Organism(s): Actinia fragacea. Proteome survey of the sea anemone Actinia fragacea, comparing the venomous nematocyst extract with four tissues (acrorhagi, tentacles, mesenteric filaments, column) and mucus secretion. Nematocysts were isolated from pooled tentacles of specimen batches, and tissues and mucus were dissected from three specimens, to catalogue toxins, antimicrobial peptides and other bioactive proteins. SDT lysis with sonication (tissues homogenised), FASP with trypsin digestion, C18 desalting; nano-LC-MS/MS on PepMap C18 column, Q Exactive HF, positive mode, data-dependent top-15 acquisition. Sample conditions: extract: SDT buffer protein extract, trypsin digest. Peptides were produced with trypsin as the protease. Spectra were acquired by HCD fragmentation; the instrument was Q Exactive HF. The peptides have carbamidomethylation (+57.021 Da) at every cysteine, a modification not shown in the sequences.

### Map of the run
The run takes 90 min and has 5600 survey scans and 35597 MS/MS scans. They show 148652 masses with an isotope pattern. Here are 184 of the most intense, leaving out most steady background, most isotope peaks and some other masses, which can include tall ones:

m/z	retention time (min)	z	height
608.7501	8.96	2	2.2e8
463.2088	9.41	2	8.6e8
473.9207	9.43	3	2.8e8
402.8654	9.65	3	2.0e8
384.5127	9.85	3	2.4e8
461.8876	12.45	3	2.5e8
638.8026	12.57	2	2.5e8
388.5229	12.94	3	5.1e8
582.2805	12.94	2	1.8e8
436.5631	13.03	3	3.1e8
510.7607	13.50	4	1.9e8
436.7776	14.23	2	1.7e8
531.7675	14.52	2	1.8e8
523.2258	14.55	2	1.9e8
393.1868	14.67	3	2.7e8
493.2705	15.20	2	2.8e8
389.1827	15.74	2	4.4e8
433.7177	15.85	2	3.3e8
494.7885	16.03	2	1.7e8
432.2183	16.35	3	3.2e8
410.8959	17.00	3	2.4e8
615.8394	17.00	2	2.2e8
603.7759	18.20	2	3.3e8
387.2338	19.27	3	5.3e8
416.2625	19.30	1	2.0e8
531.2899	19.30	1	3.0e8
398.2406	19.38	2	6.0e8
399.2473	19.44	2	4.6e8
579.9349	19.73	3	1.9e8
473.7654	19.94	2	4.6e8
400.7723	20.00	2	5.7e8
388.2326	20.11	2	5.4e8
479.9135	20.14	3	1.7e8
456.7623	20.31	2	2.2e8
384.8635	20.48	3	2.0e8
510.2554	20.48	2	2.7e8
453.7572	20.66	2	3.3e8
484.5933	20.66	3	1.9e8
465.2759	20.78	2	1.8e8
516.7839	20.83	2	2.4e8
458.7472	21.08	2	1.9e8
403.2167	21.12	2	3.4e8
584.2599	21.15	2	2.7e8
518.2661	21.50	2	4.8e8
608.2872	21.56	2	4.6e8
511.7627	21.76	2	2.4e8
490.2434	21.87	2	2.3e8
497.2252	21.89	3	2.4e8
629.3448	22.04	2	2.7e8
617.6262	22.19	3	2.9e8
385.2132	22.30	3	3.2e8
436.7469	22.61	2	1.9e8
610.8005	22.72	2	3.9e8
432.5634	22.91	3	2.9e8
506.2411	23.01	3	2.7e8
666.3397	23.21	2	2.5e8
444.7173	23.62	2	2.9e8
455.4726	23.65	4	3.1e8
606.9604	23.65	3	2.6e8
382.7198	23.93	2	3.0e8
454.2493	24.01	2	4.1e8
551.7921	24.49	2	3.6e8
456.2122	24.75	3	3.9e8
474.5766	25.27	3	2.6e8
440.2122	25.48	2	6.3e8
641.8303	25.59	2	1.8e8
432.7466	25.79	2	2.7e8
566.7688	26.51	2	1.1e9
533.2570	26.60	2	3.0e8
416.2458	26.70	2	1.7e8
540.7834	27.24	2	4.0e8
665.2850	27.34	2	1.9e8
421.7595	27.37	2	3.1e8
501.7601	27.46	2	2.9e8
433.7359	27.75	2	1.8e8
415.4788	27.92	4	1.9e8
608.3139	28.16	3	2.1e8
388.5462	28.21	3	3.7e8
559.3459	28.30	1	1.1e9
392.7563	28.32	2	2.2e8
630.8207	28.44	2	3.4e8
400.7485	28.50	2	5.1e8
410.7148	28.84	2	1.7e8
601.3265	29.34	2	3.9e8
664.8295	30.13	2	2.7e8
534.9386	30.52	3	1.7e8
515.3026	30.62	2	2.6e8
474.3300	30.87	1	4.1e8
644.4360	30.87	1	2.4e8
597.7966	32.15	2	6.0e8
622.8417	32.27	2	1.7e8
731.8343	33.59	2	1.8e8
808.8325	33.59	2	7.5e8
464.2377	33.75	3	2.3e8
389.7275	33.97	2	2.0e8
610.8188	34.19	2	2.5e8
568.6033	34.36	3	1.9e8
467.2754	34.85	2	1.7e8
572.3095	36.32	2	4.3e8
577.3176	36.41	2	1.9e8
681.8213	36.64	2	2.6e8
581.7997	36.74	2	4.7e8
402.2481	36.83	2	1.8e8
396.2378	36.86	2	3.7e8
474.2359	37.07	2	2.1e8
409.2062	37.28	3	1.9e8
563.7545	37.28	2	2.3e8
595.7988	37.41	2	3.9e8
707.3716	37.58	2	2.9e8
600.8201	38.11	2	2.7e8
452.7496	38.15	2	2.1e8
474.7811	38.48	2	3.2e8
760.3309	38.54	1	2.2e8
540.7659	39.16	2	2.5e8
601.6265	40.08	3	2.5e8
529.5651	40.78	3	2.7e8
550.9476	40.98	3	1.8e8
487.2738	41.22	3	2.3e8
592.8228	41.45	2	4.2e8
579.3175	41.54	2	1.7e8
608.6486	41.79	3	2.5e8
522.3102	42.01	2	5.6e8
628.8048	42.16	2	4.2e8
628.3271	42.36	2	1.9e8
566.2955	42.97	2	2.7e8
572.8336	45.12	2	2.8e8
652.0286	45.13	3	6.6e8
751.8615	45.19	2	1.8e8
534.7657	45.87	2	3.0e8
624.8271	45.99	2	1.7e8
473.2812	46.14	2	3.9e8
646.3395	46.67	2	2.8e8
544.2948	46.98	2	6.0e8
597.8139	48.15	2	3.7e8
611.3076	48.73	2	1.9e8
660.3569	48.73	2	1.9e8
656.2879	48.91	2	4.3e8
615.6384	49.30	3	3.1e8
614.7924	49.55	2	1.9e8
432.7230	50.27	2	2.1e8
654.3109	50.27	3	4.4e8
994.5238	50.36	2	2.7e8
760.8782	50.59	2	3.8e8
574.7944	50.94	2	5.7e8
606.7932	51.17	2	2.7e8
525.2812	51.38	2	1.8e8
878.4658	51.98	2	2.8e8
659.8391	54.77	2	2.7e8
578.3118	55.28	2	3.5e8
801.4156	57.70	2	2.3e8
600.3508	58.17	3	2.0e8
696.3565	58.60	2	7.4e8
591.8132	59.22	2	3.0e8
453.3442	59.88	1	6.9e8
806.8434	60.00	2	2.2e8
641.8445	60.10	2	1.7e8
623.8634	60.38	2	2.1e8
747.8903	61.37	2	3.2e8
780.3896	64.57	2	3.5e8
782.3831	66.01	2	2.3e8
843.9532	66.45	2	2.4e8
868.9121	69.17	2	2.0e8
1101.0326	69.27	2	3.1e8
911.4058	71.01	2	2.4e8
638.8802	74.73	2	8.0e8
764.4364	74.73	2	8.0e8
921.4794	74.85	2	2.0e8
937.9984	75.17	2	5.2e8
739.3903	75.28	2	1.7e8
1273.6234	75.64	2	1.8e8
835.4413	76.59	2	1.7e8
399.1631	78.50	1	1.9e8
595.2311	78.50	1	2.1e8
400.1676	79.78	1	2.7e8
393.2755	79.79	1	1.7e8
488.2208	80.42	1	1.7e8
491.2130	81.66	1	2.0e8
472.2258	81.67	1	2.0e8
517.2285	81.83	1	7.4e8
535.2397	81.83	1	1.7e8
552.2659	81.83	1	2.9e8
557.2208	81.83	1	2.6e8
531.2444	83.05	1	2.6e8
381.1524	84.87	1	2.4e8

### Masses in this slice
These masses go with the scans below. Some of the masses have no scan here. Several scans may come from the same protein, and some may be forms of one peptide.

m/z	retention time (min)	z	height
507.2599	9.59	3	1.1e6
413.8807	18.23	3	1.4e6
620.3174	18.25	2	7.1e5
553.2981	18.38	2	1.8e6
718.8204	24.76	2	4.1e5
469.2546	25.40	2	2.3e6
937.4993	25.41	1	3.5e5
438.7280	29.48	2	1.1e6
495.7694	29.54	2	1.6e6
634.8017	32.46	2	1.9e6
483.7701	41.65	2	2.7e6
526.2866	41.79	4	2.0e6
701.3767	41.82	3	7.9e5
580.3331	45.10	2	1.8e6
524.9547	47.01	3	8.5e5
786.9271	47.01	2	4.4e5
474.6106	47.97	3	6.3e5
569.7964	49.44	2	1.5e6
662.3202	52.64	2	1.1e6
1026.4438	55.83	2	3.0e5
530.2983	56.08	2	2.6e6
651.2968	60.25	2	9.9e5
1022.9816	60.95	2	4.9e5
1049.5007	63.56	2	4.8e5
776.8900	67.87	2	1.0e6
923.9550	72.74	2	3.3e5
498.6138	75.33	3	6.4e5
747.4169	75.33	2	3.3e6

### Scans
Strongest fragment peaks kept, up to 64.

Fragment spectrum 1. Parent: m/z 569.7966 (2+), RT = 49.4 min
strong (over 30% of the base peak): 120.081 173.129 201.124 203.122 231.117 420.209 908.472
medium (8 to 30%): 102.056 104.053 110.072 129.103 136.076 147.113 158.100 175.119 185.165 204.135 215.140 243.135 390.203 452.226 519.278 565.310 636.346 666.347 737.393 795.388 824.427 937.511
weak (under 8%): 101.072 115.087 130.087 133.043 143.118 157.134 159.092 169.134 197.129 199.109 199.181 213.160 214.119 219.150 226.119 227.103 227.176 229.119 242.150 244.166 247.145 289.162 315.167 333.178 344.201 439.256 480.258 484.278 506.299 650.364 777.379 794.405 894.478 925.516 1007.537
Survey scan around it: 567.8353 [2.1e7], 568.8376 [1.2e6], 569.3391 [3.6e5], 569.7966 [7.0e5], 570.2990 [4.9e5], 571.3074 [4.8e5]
Possible peptides: {"MVLEFVSEGK": "almost certain"}
Protein: Titin-like isoform X2 (LOC116288075, A0A6P8H2N7, Actinia tenebrosa)
Fragment ions: 102.06 imm. E, 104.05 imm. M, 120.08 imm. F, 129.10 y1-H2O, 130.09 y1-NH3, 147.11 y1, 185.17 int(VL-CO), 203.12 a2, 204.14 y2, 213.16 int(VL), 215.14 int(LE-CO), 219.15 int(FV-CO), 231.12 b2, 243.14 int(LE), 247.15 int(FV), 315.17 y3-H2O, 333.18 y3, 344.20 b3, 390.20 int(LEF), 420.21 y4, 519.28 y5, 666.35 y6, 777.38 y7-H2O, 795.39 y7, 908.47 y8, 1007.54 y9

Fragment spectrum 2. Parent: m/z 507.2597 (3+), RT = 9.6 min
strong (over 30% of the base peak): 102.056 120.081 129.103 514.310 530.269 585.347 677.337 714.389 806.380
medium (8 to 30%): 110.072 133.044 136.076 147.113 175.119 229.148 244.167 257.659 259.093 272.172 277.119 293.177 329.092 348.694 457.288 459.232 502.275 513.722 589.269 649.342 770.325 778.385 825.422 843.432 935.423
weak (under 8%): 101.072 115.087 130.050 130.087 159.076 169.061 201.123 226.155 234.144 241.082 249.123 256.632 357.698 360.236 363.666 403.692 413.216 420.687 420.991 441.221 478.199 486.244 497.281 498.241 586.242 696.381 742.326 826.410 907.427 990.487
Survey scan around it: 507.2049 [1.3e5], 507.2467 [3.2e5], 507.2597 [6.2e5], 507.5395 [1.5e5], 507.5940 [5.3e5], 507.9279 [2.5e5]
Possible peptides: {"RGSGTAFEEAGPGKR": "almost certain"}
Protein: Titin-like isoform X2 (LOC116288075, A0A6P8H2N7, Actinia tenebrosa)
Fragment ions: 102.06 imm. E, 120.08 imm. F, 159.08 int(GT), 175.12 y1, 229.15 y4^2, 241.08 int(EE-H2O), 249.12 int(FE-CO), 256.63 b6-H2O^2, 257.66 y5^2, 259.09 int(EE), 277.12 int(FE), 293.18 y6^2, 348.69 y7-H2O^2, 357.70 y7^2, 360.24 y3, 403.69 b8^2, 413.22 y8-H2O^2, 441.22 b5-H2O, 457.29 y4, 459.23 b5, 497.28 y5-NH3, 502.28 a6, 514.31 y5, 530.27 b6, 585.35 y6, 649.34 a7, 677.34 b7, 696.38 y7-H2O, 714.39 y7, 778.39 a8, 806.38 b8, 825.42 y8-H2O, 826.41 y8-NH3, 843.43 y8, 907.43 a9, 935.42 b9

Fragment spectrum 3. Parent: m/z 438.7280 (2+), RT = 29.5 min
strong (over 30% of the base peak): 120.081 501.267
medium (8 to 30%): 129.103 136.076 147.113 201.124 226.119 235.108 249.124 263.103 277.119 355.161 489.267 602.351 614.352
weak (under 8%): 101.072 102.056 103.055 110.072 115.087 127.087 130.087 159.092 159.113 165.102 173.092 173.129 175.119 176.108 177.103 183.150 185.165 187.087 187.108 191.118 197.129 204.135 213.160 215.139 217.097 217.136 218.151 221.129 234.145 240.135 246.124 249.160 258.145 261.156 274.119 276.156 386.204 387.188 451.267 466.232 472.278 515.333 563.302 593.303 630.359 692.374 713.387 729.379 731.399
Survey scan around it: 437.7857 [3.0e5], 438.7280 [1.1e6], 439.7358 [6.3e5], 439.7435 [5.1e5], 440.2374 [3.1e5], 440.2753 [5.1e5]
Possible peptides: {"FDIPQEK": "almost certain"}
Protein: Titin-like isoform X2 (LOC116288075, A0A6P8H2N7, Actinia tenebrosa)
Fragment ions: 101.07 imm. Q, 102.06 imm. E, 120.08 imm. F, 129.10 y1-H2O, 130.09 y1-NH3, 147.11 y1, 226.12 int(PQ), 235.11 a2, 258.15 y2-H2O, 263.10 b2, 276.16 y2, 355.16 int(PQE), 386.20 y3-H2O, 387.19 y3-NH3, 501.27 y4, 614.35 y5, 729.38 y6

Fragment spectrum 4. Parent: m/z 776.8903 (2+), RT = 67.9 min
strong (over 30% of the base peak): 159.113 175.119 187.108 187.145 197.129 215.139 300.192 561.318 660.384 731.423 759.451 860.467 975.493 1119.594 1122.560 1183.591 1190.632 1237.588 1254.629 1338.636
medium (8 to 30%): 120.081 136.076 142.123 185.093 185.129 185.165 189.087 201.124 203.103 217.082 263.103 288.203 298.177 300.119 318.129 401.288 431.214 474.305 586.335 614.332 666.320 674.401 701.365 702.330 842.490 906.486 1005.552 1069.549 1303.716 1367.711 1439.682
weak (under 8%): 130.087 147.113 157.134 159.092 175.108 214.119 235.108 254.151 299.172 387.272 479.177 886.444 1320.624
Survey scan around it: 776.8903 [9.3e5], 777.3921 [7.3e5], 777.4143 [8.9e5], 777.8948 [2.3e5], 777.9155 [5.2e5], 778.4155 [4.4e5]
Possible peptides: {"ITTDFDEGLCLLR": "almost certain"}
Protein: Titin-like isoform X2 (LOC116288075, A0A6P8H2N7, Actinia tenebrosa)
Fragment ions: 120.08 imm. F, 175.11 int(TT-CO), 175.12 y1, 185.09 int(TT-H2O), 187.15 a2, 189.09 int(TD-CO), 197.13 b2-H2O, 203.10 int(TT), 215.14 b2, 217.08 int(TD), 235.11 int(DF-CO), 263.10 int(DF), 288.20 y2, 298.18 b3-H2O, 300.12 int(TTD-H2O), 318.13 int(TTD), 401.29 y3, 431.21 b4, 479.18 int(TDFD), 561.32 y4, 674.40 y5, 731.42 y6, 860.47 y7, 975.49 y8, 1122.56 y9, 1237.59 y10, 1320.62 y11-H2O, 1338.64 y11, 1439.68 y12

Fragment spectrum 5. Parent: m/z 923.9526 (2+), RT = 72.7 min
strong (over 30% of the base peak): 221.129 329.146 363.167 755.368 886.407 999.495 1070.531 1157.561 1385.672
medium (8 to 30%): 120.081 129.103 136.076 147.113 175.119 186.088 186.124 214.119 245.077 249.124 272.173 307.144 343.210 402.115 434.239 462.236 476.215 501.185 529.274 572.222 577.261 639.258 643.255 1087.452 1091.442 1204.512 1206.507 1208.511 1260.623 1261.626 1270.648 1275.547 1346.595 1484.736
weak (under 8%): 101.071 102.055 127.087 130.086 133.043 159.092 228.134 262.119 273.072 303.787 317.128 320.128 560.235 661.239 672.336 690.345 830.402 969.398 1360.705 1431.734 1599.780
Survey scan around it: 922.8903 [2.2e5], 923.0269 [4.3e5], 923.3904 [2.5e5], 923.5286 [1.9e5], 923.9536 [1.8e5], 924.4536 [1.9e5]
Possible peptides: {"TFNVDISALMPEGEAPR": "almost certain"}
Protein: Titin-like isoform X2 (LOC116288075, A0A6P8H2N7, Actinia tenebrosa)
Fragment ions: 102.06 imm. E, 120.08 imm. F, 175.12 y1, 186.12 int(NV-CO), 214.12 int(NV), 221.13 a2, 249.12 b2, 262.12 int(FN), 272.17 y2, 329.15 int(NVD), 343.21 y3, 363.17 b3, 434.24 a4, 462.24 b4, 476.22 int(FNVD), 529.27 y5, 560.24 b5-NH3, 577.26 b5, 672.34 b6-H2O, 690.35 b6, 755.37 y7, 830.40 b8-H2O, 886.41 y8, 999.50 y9, 1070.53 y10, 1157.56 y11, 1270.65 y12, 1385.67 y13, 1484.74 y14

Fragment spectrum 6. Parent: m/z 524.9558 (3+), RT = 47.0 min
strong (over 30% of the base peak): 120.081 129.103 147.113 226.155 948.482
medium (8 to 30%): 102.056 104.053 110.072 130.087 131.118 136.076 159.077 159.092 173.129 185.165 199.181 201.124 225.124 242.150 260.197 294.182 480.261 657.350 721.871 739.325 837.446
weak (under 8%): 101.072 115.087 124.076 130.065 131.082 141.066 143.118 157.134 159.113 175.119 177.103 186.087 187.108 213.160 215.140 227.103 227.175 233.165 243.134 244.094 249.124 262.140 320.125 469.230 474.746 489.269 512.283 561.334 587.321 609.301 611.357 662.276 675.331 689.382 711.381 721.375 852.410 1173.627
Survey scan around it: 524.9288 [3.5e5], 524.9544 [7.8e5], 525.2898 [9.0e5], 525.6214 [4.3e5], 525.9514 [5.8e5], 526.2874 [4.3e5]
Possible peptides: {"IQGTPKPEIEWFK": "highly likely"}
Protein: Titin-like isoform X2 (LOC116288075, A0A6P8H2N7, Actinia tenebrosa)
Fragment ions: 101.07 imm. Q, 102.06 imm. E, 120.08 imm. F, 129.10 y1-H2O, 130.09 y1-NH3, 147.11 y1, 159.09 imm. W, 225.12 b2-NH3, 242.15 b2, 294.18 y2, 469.23 int(PEIE), 474.75 y7^2, 480.26 y3, 587.32 y9^2, 609.30 y4, 657.35 y11-H2O^2, 721.38 y12-H2O^2, 721.87 y12-NH3^2, 948.48 y7, 1173.63 y9

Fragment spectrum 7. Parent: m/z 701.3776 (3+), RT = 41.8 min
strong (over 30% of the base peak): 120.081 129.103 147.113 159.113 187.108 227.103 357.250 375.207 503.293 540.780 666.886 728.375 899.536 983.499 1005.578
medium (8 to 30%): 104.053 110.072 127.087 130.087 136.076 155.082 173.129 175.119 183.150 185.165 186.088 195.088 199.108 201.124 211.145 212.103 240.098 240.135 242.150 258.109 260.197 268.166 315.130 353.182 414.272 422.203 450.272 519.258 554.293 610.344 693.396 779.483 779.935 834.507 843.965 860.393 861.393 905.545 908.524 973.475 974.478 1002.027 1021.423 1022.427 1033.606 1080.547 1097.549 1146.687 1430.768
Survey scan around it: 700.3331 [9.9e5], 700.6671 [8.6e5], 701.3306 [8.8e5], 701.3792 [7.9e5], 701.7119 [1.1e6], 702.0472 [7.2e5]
Possible peptides: {"VSVEEKPEGAAPEFFKPLK": "almost certain"}
Protein: Titin-like isoform X2 (LOC116288075, A0A6P8H2N7, Actinia tenebrosa)
Fragment ions: 120.08 imm. F, 129.10 y1-H2O, 130.09 y1-NH3, 147.11 y1, 159.11 a2, 187.11 b2, 240.10 int(EGA-H2O), 240.14 int(AAP), 258.11 int(EGA), 260.20 y2, 268.17 b3-H2O, 357.25 y3, 503.29 y8^2, 779.48 y6, 779.94 y14^2, 908.52 y7, 1002.03 y18^2, 1005.58 y8, 1097.55 b11, 1430.77 y13

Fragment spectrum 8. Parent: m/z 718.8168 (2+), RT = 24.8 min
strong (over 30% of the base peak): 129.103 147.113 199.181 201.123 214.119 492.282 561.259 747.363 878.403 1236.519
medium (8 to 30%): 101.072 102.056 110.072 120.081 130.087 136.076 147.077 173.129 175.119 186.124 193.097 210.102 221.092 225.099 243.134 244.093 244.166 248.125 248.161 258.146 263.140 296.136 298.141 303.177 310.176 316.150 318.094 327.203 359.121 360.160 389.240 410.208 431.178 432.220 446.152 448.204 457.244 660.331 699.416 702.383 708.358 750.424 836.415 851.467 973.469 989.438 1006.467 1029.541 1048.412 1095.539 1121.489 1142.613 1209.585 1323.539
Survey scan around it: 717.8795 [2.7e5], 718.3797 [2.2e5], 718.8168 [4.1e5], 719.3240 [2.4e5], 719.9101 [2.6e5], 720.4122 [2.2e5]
Possible peptides: {"LSDDQMSVEEQR": "highly likely"}
Protein: Titin-like isoform X2 (LOC116288075, A0A6P8H2N7, Actinia tenebrosa)
Fragment ions: 101.07 imm. Q, 102.06 imm. E, 173.13 a2, 175.12 y1, 201.12 b2, 298.14 b3-H2O, 303.18 y2, 316.15 b3, 318.09 int(SDD), 359.12 int(DDQ), 431.18 b4, 432.22 y3, 446.15 int(SDDQ), 561.26 y4, 660.33 y5, 747.36 y6, 878.40 y7, 989.44 y8-NH3, 1006.47 y8, 1121.49 y9, 1236.52 y10, 1323.54 y11

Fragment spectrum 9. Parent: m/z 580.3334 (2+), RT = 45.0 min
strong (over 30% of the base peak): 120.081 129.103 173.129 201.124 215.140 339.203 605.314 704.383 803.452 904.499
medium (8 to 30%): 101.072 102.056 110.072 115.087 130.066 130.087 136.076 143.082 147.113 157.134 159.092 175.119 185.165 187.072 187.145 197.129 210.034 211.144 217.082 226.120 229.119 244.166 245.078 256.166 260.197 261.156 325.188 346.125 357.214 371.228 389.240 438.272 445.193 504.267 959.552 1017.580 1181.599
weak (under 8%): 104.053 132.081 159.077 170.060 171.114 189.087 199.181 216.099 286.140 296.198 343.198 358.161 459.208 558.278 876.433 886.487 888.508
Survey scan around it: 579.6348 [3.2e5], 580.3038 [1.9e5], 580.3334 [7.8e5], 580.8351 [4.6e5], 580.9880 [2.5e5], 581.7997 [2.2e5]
Possible peptides: {"AAITVVTDELK": "almost certain"}
Protein: Titin-like isoform X2 (LOC116288075, A0A6P8H2N7, Actinia tenebrosa)
Fragment ions: 102.06 imm. E, 115.09 a2, 129.10 y1-H2O, 130.09 y1-NH3, 143.08 b2, 147.11 y1, 173.13 int(TV-CO), 187.15 int(IT-CO), 189.09 int(TD-CO), 197.13 int(IT-H2O), 201.12 int(TV), 215.14 int(IT), 217.08 int(TD), 245.08 int(DE), 256.17 b3, 260.20 y2, 339.20 b4-H2O, 346.13 int(TDE), 357.21 b4, 358.16 int(DEL), 371.23 y3-H2O, 389.24 y3, 438.27 b5-H2O, 445.19 int(VTDE), 459.21 int(TDEL), 504.27 y4, 605.31 y5, 704.38 y6, 803.45 y7, 886.49 y8-H2O, 904.50 y8, 1017.58 y9

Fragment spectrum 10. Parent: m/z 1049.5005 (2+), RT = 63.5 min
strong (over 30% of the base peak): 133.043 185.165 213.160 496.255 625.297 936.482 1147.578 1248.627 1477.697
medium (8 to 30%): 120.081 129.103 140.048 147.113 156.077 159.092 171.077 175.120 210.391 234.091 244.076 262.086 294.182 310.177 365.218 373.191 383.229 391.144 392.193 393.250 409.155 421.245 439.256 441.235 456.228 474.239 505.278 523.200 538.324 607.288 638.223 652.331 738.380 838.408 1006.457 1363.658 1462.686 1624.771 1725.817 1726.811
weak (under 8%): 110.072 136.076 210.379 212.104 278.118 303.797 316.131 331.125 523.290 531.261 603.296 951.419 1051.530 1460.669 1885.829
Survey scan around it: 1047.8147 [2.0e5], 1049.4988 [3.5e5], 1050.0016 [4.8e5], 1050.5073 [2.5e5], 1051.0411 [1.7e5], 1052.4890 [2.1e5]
Possible peptides: {"LVCTFNDTPNPTIEWYK": "almost certain"}
Protein: Titin-like isoform X2 (LOC116288075, A0A6P8H2N7, Actinia tenebrosa)
Fragment ions: 120.08 imm. F, 129.10 y1-H2O, 133.04 imm. C(cam), 136.08 imm. Y, 147.11 y1, 159.09 imm. W, 185.17 a2, 212.10 int(PN), 213.16 b2, 234.09 int(CT-CO), 244.08 int(CT-H2O), 262.09 int(CT), 310.18 y2, 316.13 int(EW), 331.13 int(NDT), 373.19 b3, 391.14 int(CTF-H2O), 409.16 int(CTF), 441.24 int(PTIE), 456.23 b4-H2O, 474.24 b4, 496.26 y3, 523.20 int(CTFN), 523.29 int(PNPTI), 603.30 b5-H2O, 607.29 y4-H2O, 625.30 y4, 652.33 int(PNPTIE), 738.38 y5, 936.48 y7, 951.42 b8, 1147.58 y9, 1248.63 y10, 1363.66 y11, 1460.67 y12-NH3, 1477.70 y12, 1624.77 y13, 1725.82 y14, 1726.81 y14 M+1, 1885.83 y15

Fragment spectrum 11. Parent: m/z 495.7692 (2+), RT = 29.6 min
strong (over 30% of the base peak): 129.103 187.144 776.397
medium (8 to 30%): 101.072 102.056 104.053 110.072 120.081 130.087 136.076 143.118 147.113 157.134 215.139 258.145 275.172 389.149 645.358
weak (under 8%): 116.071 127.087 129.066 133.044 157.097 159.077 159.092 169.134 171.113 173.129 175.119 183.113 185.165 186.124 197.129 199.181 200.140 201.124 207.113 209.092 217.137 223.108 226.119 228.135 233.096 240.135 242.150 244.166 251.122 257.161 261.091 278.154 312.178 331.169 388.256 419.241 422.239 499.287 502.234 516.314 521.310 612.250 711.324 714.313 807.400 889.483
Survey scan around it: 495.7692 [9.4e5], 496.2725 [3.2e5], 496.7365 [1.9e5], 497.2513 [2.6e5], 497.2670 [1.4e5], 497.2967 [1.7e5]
Possible peptides: {"TLMEQLQK": "almost certain"}
Protein: Titin-like isoform X2 (LOC116288075, A0A6P8H2N7, Actinia tenebrosa)
Fragment ions: 101.07 imm. Q, 102.06 imm. E, 104.05 imm. M, 129.10 y1-H2O, 130.09 y1-NH3, 147.11 y1, 187.14 a2, 197.13 b2-H2O, 215.14 b2, 233.10 int(ME-CO), 242.15 int(QL), 257.16 y2-H2O, 258.15 y2-NH3, 261.09 int(ME), 275.17 y2, 388.26 y3, 389.15 int(MEQ), 499.29 y4-NH3, 502.23 int(LMEQ), 516.31 y4, 645.36 y5, 776.40 y6, 889.48 y7

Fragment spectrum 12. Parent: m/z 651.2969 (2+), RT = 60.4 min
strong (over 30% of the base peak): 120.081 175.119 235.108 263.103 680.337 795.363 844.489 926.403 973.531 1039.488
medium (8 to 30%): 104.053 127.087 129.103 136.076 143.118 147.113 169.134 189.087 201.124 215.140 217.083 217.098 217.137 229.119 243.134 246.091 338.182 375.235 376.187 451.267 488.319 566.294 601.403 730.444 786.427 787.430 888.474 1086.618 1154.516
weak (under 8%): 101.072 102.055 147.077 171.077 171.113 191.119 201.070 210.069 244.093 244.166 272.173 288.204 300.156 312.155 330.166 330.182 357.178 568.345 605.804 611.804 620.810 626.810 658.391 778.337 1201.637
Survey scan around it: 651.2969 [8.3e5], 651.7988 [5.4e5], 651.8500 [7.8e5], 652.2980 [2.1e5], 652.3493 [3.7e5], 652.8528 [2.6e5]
Possible peptides: {"FDLMDNDLYR": "almost certain"}
Protein: Titin-like isoform X2 (LOC116288075, A0A6P8H2N7, Actinia tenebrosa)
Fragment ions: 104.05 imm. M, 120.08 imm. F, 136.08 imm. Y, 175.12 y1, 201.12 int(DL-CO), 229.12 int(DL), 235.11 a2, 263.10 b2, 338.18 y2, 376.19 b3, 451.27 y3, 566.29 y4, 680.34 y5, 778.34 y6-NH3, 795.36 y6, 926.40 y7, 1039.49 y8, 1154.52 y9

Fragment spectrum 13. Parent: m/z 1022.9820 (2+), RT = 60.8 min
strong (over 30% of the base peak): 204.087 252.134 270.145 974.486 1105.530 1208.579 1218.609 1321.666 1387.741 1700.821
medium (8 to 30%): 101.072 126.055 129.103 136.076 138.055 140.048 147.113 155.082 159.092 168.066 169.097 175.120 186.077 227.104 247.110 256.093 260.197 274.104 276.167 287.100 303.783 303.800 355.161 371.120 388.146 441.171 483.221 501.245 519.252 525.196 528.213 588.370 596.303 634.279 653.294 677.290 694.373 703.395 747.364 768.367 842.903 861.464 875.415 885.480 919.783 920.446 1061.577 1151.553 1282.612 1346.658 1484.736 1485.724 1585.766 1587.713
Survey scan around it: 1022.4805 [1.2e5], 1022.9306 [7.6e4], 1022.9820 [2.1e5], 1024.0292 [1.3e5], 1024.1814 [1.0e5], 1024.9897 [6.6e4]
Possible peptides: {"DTGAPEQQIMVQIDQDTR": "almost certain"}
Protein: Titin-like isoform X2 (LOC116288075, A0A6P8H2N7, Actinia tenebrosa)
Fragment ions: 101.07 imm. Q, 175.12 y1, 256.09 b3-H2O, 274.10 b3, 276.17 y2, 355.16 int(PEQ), 483.22 int(PEQQ), 501.25 y4-H2O, 519.25 y4, 596.30 int(PEQQI), 634.28 y5, 747.36 y6, 875.42 y7, 974.49 y8, 1105.53 y9, 1218.61 y10, 1346.66 y11, 1585.77 y13-H2O, 1700.82 y14

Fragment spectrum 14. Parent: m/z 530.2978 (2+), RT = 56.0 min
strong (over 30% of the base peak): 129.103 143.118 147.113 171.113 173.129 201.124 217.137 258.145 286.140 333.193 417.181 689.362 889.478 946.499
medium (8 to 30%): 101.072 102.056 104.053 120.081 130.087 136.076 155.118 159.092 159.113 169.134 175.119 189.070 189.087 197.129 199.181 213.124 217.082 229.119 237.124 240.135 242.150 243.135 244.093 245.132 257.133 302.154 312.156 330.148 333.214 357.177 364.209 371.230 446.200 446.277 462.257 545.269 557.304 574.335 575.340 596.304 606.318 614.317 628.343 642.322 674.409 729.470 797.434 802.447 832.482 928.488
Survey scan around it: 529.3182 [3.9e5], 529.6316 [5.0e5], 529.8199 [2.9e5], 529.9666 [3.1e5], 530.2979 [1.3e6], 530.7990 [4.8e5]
Possible peptides: {"LGSLDQLWK": "almost certain"}
Protein: Titin-like isoform X2 (LOC116288075, A0A6P8H2N7, Actinia tenebrosa)
Fragment ions: 101.07 imm. Q, 129.10 y1-H2O, 130.09 y1-NH3, 143.12 a2, 147.11 y1, 159.09 imm. W, 171.11 b2, 173.13 int(SL-CO), 201.12 int(SL), 229.12 int(LD), 240.14 b3-H2O, 242.15 int(QL), 244.09 int(DQ), 258.15 b3, 333.19 y2, 357.18 int(LDQ), 371.23 b4, 446.28 y3, 557.30 y4-NH3, 574.34 y4, 596.30 b6-H2O, 614.32 b6, 689.36 y5, 802.45 y6, 889.48 y7, 928.49 y8-H2O, 946.50 y8

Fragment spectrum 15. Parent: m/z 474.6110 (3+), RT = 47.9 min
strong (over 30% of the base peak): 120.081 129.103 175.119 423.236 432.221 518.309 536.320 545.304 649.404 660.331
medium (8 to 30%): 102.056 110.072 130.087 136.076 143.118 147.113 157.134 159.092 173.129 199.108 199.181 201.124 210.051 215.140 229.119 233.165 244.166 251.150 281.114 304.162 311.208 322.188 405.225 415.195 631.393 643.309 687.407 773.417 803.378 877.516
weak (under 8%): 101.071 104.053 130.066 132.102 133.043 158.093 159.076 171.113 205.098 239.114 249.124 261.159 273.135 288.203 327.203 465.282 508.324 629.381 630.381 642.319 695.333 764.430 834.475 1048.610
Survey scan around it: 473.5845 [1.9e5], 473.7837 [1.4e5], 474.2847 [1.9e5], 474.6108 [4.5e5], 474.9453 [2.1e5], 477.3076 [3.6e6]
Possible peptides: {"AIHTILIDLQER": "almost certain"}
Protein: Titin-like isoform X2 (LOC116288075, A0A6P8H2N7, Actinia tenebrosa)
Fragment ions: 101.07 imm. Q, 102.06 imm. E, 110.07 imm. H, 157.13 a2, 158.09 y1-NH3, 175.12 y1, 201.12 int(ID-CO), 215.14 int(TI), 229.12 int(ID), 239.11 int(HT), 251.15 int(IH), 304.16 y2, 322.19 b3, 405.23 b4-H2O, 415.20 y3-NH3, 423.24 b4, 432.22 y3, 465.28 int(IHTI), 508.32 a5, 518.31 b5-H2O, 536.32 b5, 545.30 y4, 631.39 b6-H2O, 642.32 y5-H2O, 643.31 y5-NH3, 649.40 b6, 660.33 y5, 773.42 y6, 877.52 b8

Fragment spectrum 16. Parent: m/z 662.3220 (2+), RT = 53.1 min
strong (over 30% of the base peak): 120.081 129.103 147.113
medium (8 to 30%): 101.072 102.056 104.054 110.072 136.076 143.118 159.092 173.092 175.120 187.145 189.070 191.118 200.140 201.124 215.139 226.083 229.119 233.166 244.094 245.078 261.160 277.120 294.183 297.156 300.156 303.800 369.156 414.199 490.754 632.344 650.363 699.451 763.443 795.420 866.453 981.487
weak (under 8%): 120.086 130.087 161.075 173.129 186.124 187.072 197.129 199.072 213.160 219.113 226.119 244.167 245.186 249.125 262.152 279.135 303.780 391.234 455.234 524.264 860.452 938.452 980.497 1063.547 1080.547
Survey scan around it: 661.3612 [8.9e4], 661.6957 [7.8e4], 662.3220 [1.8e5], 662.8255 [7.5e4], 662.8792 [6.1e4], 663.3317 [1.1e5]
Possible peptides: {"ENVDASALMFAR": "highly likely"}
Protein: Titin-like isoform X2 (LOC116288075, A0A6P8H2N7, Actinia tenebrosa)
Fragment ions: 102.06 a1, 104.05 imm. M, 120.08 imm. F, 175.12 y1, 226.08 b2-H2O, 244.09 b2, 524.26 y4, 795.42 y7, 866.45 y8, 981.49 y9, 1080.55 y10

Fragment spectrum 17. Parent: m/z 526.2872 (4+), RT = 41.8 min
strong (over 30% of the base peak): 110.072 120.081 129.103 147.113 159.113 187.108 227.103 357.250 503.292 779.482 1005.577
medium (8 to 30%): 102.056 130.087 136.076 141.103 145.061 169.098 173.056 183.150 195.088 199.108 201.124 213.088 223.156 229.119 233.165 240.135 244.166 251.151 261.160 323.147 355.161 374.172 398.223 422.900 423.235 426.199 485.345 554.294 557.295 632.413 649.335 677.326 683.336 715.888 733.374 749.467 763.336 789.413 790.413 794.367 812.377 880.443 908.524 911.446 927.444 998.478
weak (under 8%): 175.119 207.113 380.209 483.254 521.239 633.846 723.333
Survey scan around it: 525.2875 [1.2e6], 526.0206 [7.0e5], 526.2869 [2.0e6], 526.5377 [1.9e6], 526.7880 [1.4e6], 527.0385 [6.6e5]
Same neutral mass as scan 7, in a different charge state and at about the same time. Recurring here: that scan's b2, y1, y3, y6, y7, y8 and y8^2.
Possible peptides: {"VSVEEKPEGAAPEFFKPLK": "almost certain"}
Protein: Titin-like isoform X2 (LOC116288075, A0A6P8H2N7, Actinia tenebrosa)
Fragment ions: 102.06 imm. E, 120.08 imm. F, 129.10 y1-H2O, 130.09 y1-NH3, 147.11 y1, 159.11 a2, 169.10 b2-H2O, 187.11 b2, 199.11 int(PE-CO), 201.12 int(VE-CO), 227.10 int(PE), 229.12 int(VE), 240.14 int(AAP), 355.16 int(PEGA), 357.25 y3, 374.17 int(PEF), 426.20 int(PEGAA), 485.35 y4, 503.29 y8^2, 521.24 int(PEFF), 632.41 y5, 649.34 int(PEFFK), 715.89 y13^2, 779.48 y6, 880.44 b8-H2O, 908.52 y7, 1005.58 y8

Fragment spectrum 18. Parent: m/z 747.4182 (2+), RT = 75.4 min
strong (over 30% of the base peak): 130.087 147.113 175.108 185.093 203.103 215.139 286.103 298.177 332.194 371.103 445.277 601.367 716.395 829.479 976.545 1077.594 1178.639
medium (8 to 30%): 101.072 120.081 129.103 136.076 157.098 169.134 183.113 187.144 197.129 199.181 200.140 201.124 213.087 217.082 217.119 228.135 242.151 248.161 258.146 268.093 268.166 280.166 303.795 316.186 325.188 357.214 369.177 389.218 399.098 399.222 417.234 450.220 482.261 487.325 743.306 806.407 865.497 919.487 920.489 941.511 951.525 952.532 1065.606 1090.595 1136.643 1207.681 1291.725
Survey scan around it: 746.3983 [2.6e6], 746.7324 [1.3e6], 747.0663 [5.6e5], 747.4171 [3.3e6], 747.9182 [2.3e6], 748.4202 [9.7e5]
Possible peptides: {"TTLTTFLDGVLGQK": "almost certain"}
Protein: Titin-like isoform X2 (LOC116288075, A0A6P8H2N7, Actinia tenebrosa)
Fragment ions: 101.07 imm. Q, 120.08 imm. F, 129.10 y1-H2O, 130.09 y1-NH3, 147.11 y1, 157.10 int(GV), 175.11 a2, 185.09 b2-H2O, 187.14 int(TL-CO), 197.13 int(TL-H2O), 203.10 b2, 215.14 int(TL), 258.15 y2-NH3, 298.18 b3-H2O, 316.19 b3, 332.19 y3, 399.22 b4-H2O, 417.23 b4, 445.28 y4, 601.37 y6, 716.40 y7, 829.48 y8, 976.55 y9, 1077.59 y10, 1178.64 y11, 1291.73 y12

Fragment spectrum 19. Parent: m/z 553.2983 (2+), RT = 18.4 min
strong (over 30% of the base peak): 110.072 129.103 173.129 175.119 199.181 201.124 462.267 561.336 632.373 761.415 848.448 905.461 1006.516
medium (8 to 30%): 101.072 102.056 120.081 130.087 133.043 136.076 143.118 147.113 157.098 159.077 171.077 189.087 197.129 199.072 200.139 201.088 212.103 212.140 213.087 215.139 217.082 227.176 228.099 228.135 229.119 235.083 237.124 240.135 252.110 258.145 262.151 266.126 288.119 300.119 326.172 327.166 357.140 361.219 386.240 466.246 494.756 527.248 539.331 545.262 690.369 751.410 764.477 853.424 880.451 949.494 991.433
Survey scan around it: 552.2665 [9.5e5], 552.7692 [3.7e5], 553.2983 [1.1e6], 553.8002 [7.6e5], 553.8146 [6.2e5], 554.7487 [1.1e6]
Possible peptides: {"VGTSEAVTVSR": "almost certain"}
Protein: Titin-like isoform X2 (LOC116288075, A0A6P8H2N7, Actinia tenebrosa)
Fragment ions: 102.06 imm. E, 129.10 a2, 157.10 b2, 159.08 int(GT), 171.08 int(TS-H2O), 173.13 int(VT-CO), 175.12 y1, 189.09 int(TS), 199.07 int(SE-H2O), 201.09 int(EA), 201.12 int(VT), 217.08 int(SE), 240.14 b3-H2O, 258.15 b3, 262.15 y2, 288.12 int(SEA), 327.17 b4-H2O, 361.22 y3, 462.27 y4, 466.25 y9-H2O^2, 494.76 y10-H2O^2, 527.25 b6-H2O, 545.26 b6, 561.34 y5, 632.37 y6, 761.42 y7, 848.45 y8, 949.49 y9, 1006.52 y10

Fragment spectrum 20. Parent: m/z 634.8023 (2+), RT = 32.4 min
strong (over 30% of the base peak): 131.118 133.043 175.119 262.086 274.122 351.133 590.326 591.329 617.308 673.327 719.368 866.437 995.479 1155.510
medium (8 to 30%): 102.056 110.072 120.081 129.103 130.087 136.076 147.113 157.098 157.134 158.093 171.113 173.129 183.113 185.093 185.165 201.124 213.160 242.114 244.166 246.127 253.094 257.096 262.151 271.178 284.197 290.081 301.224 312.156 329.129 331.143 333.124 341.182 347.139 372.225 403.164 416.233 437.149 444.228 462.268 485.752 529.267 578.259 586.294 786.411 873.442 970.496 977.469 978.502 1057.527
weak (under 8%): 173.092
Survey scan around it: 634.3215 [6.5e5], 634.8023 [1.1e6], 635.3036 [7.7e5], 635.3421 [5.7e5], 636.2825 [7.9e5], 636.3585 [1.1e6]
Possible peptides: {"ICEFEQSISR": "almost certain"}
Protein: Titin-like isoform X2 (LOC116288075, A0A6P8H2N7, Actinia tenebrosa)
Fragment ions: 102.06 imm. E, 120.08 imm. F, 133.04 imm. C(cam), 158.09 y1-NH3, 175.12 y1, 246.13 a2, 262.15 y2, 274.12 b2, 403.16 b3, 437.15 int(CEF), 462.27 y4, 578.26 y9^2, 590.33 y5, 719.37 y6, 866.44 y7, 977.47 y8-H2O, 995.48 y8, 1155.51 y9

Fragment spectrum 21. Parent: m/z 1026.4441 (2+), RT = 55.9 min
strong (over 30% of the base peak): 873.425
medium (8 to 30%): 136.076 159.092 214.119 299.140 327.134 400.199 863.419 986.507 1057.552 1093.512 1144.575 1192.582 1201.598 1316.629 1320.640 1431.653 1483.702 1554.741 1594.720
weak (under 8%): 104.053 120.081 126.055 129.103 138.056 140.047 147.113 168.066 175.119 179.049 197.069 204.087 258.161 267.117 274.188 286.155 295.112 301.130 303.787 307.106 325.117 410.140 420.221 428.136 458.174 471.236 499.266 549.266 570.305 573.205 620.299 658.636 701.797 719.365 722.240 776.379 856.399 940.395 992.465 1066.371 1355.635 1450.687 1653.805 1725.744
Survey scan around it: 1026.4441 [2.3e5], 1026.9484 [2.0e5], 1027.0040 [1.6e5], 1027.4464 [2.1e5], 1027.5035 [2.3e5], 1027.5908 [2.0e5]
Possible peptides: {"YYMYDDGSALPGGQMEVR": "almost certain"}
Protein: Titin-like isoform X2 (LOC116288075, A0A6P8H2N7, Actinia tenebrosa)
Fragment ions: 104.05 imm. M, 136.08 imm. Y, 175.12 y1, 267.12 int(YM-CO), 274.19 y2, 295.11 int(YM), 299.14 a2, 327.13 b2, 410.14 int(MYD), 458.17 b3, 573.21 int(YMYD), 776.38 y7, 856.40 y8-NH3, 873.43 y8, 986.51 y9, 1057.55 y10, 1066.37 b9, 1144.58 y11, 1201.60 y12, 1316.63 y13, 1431.65 y14, 1594.72 y15, 1725.74 y16
Further peaks fit a co-eluting peptide: VNWVAYQVTESGVAEGSTR/2 at m/z 1027.00, with 214.12 b2, 400.20 b3, 420.22 y4, 499.27 b4, 549.27 y5, 570.31 b5, 620.30 y6, 719.37 y7, 863.42 y9, 992.47 y10, 1093.51 y11, 1192.58 y12, 1320.64 y13, 1483.70 y14, 1554.74 y15, 1653.81 y16

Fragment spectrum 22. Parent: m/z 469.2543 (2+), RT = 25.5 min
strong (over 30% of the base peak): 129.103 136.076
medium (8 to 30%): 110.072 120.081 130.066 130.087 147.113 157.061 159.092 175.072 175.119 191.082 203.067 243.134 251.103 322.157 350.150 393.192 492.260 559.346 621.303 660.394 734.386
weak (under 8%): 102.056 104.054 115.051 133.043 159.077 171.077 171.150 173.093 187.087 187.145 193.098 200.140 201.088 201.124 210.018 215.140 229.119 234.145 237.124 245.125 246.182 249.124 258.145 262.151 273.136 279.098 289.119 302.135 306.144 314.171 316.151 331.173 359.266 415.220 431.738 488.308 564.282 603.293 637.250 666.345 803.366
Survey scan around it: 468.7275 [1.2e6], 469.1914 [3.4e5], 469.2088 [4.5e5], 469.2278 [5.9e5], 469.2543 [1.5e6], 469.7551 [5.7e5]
Possible peptides: {"GGYTAELVK": "almost certain"}
Protein: Titin-like isoform X2 (LOC116288075, A0A6P8H2N7, Actinia tenebrosa)
Fragment ions: 102.06 imm. E, 115.05 b2, 129.10 y1-H2O, 130.09 y1-NH3, 136.08 imm. Y, 147.11 y1, 246.18 y2, 302.14 int(TAE), 314.17 int(AEL), 359.27 y3, 415.22 int(TAEL), 431.74 y8-H2O^2, 488.31 y4, 559.35 y5, 660.39 y6

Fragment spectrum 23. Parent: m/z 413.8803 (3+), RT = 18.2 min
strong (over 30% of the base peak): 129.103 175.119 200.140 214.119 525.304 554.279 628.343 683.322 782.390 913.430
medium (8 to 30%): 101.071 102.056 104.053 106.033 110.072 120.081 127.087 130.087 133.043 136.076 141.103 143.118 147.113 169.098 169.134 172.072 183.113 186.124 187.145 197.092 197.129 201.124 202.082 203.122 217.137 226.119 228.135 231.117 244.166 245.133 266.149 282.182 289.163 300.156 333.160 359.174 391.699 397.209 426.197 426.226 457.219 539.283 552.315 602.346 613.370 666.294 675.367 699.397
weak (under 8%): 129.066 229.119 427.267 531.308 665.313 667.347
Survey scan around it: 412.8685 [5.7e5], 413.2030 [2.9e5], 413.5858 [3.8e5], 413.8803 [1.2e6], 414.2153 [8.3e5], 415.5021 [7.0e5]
Possible peptides: {"VNLMVEQHNR": "almost certain"}
Protein: Titin-like isoform X2 (LOC116288075, A0A6P8H2N7, Actinia tenebrosa)
Fragment ions: 101.07 imm. Q, 102.06 imm. E, 104.05 imm. M, 110.07 imm. H, 175.12 y1, 186.12 a2, 197.09 b2-NH3, 214.12 b2, 289.16 y2, 333.16 y5-H2O^2, 359.17 int(NLM), 391.70 y6^2, 457.22 y7^2, 554.28 y4, 665.31 y5-H2O, 666.29 y5-NH3, 683.32 y5, 782.39 y6, 913.43 y7

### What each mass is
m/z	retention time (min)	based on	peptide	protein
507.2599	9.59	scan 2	RGSGTAFEEAGPGKR	Titin-like isoform X2 (A0A6P8H2N7)
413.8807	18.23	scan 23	VNLMVEQHNR	Titin-like isoform X2 (A0A6P8H2N7)
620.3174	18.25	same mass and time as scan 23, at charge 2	VNLMVEQHNR	Titin-like isoform X2 (A0A6P8H2N7)
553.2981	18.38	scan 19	VGTSEAVTVSR	Titin-like isoform X2 (A0A6P8H2N7)
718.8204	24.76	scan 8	LSDDQMSVEEQR	Titin-like isoform X2 (A0A6P8H2N7)
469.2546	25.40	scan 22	GGYTAELVK	Titin-like isoform X2 (A0A6P8H2N7)
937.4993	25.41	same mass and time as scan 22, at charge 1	GGYTAELVK	Titin-like isoform X2 (A0A6P8H2N7)
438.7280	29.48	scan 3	FDIPQEK	Titin-like isoform X2 (A0A6P8H2N7)
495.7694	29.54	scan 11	TLMEQLQK	Titin-like isoform X2 (A0A6P8H2N7)
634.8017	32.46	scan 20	ICEFEQSISR	Titin-like isoform X2 (A0A6P8H2N7)
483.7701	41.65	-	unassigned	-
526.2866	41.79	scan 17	VSVEEKPEGAAPEFFKPLK	Titin-like isoform X2 (A0A6P8H2N7)
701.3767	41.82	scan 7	VSVEEKPEGAAPEFFKPLK	Titin-like isoform X2 (A0A6P8H2N7)
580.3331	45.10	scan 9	AAITVVTDELK	Titin-like isoform X2 (A0A6P8H2N7)
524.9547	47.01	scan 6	IQGTPKPEIEWFK	Titin-like isoform X2 (A0A6P8H2N7)
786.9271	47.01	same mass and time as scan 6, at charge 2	IQGTPKPEIEWFK	Titin-like isoform X2 (A0A6P8H2N7)
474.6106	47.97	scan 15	AIHTILIDLQER	Titin-like isoform X2 (A0A6P8H2N7)
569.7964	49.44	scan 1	MVLEFVSEGK	Titin-like isoform X2 (A0A6P8H2N7)
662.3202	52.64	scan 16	ENVDASALMFAR	Titin-like isoform X2 (A0A6P8H2N7)
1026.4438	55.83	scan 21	YYMYDDGSALPGGQMEVR	Titin-like isoform X2 (A0A6P8H2N7)
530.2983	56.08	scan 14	LGSLDQLWK	Titin-like isoform X2 (A0A6P8H2N7)
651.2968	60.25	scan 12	FDLMDNDLYR	Titin-like isoform X2 (A0A6P8H2N7)
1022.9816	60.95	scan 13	DTGAPEQQIMVQIDQDTR	Titin-like isoform X2 (A0A6P8H2N7)
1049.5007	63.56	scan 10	LVCTFNDTPNPTIEWYK	Titin-like isoform X2 (A0A6P8H2N7)
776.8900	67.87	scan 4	ITTDFDEGLCLLR	Titin-like isoform X2 (A0A6P8H2N7)
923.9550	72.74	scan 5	TFNVDISALMPEGEAPR	Titin-like isoform X2 (A0A6P8H2N7)
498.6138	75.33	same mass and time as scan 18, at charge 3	TTLTTFLDGVLGQK	Titin-like isoform X2 (A0A6P8H2N7)
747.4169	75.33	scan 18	TTLTTFLDGVLGQK	Titin-like isoform X2 (A0A6P8H2N7)

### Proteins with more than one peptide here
- Scans 1, 2, 3, 4, 5, 6, 7, 8, 9, 10, 11, 12, 13, 14, 15, 16, 17, 18, 19, 20, 21, 22 and 23: 22 peptides of Titin-like isoform X2 (LOC116288075, A0A6P8H2N7, Actinia tenebrosa). These scans cover residues 891-902, 1077-1088, 1109-1116, 1131-1151, 1242-1252, 1337-1347, 1381-1400, 1578-1587, 1637-1650, 1652-1666, 1708-1725, 1822-1839, 2222-2230, 2821-2827, 3263-3275, 3511-3529, 3727-3743, 4222-4231, 5546-5562 and 7684-7696 of its 15177 residues.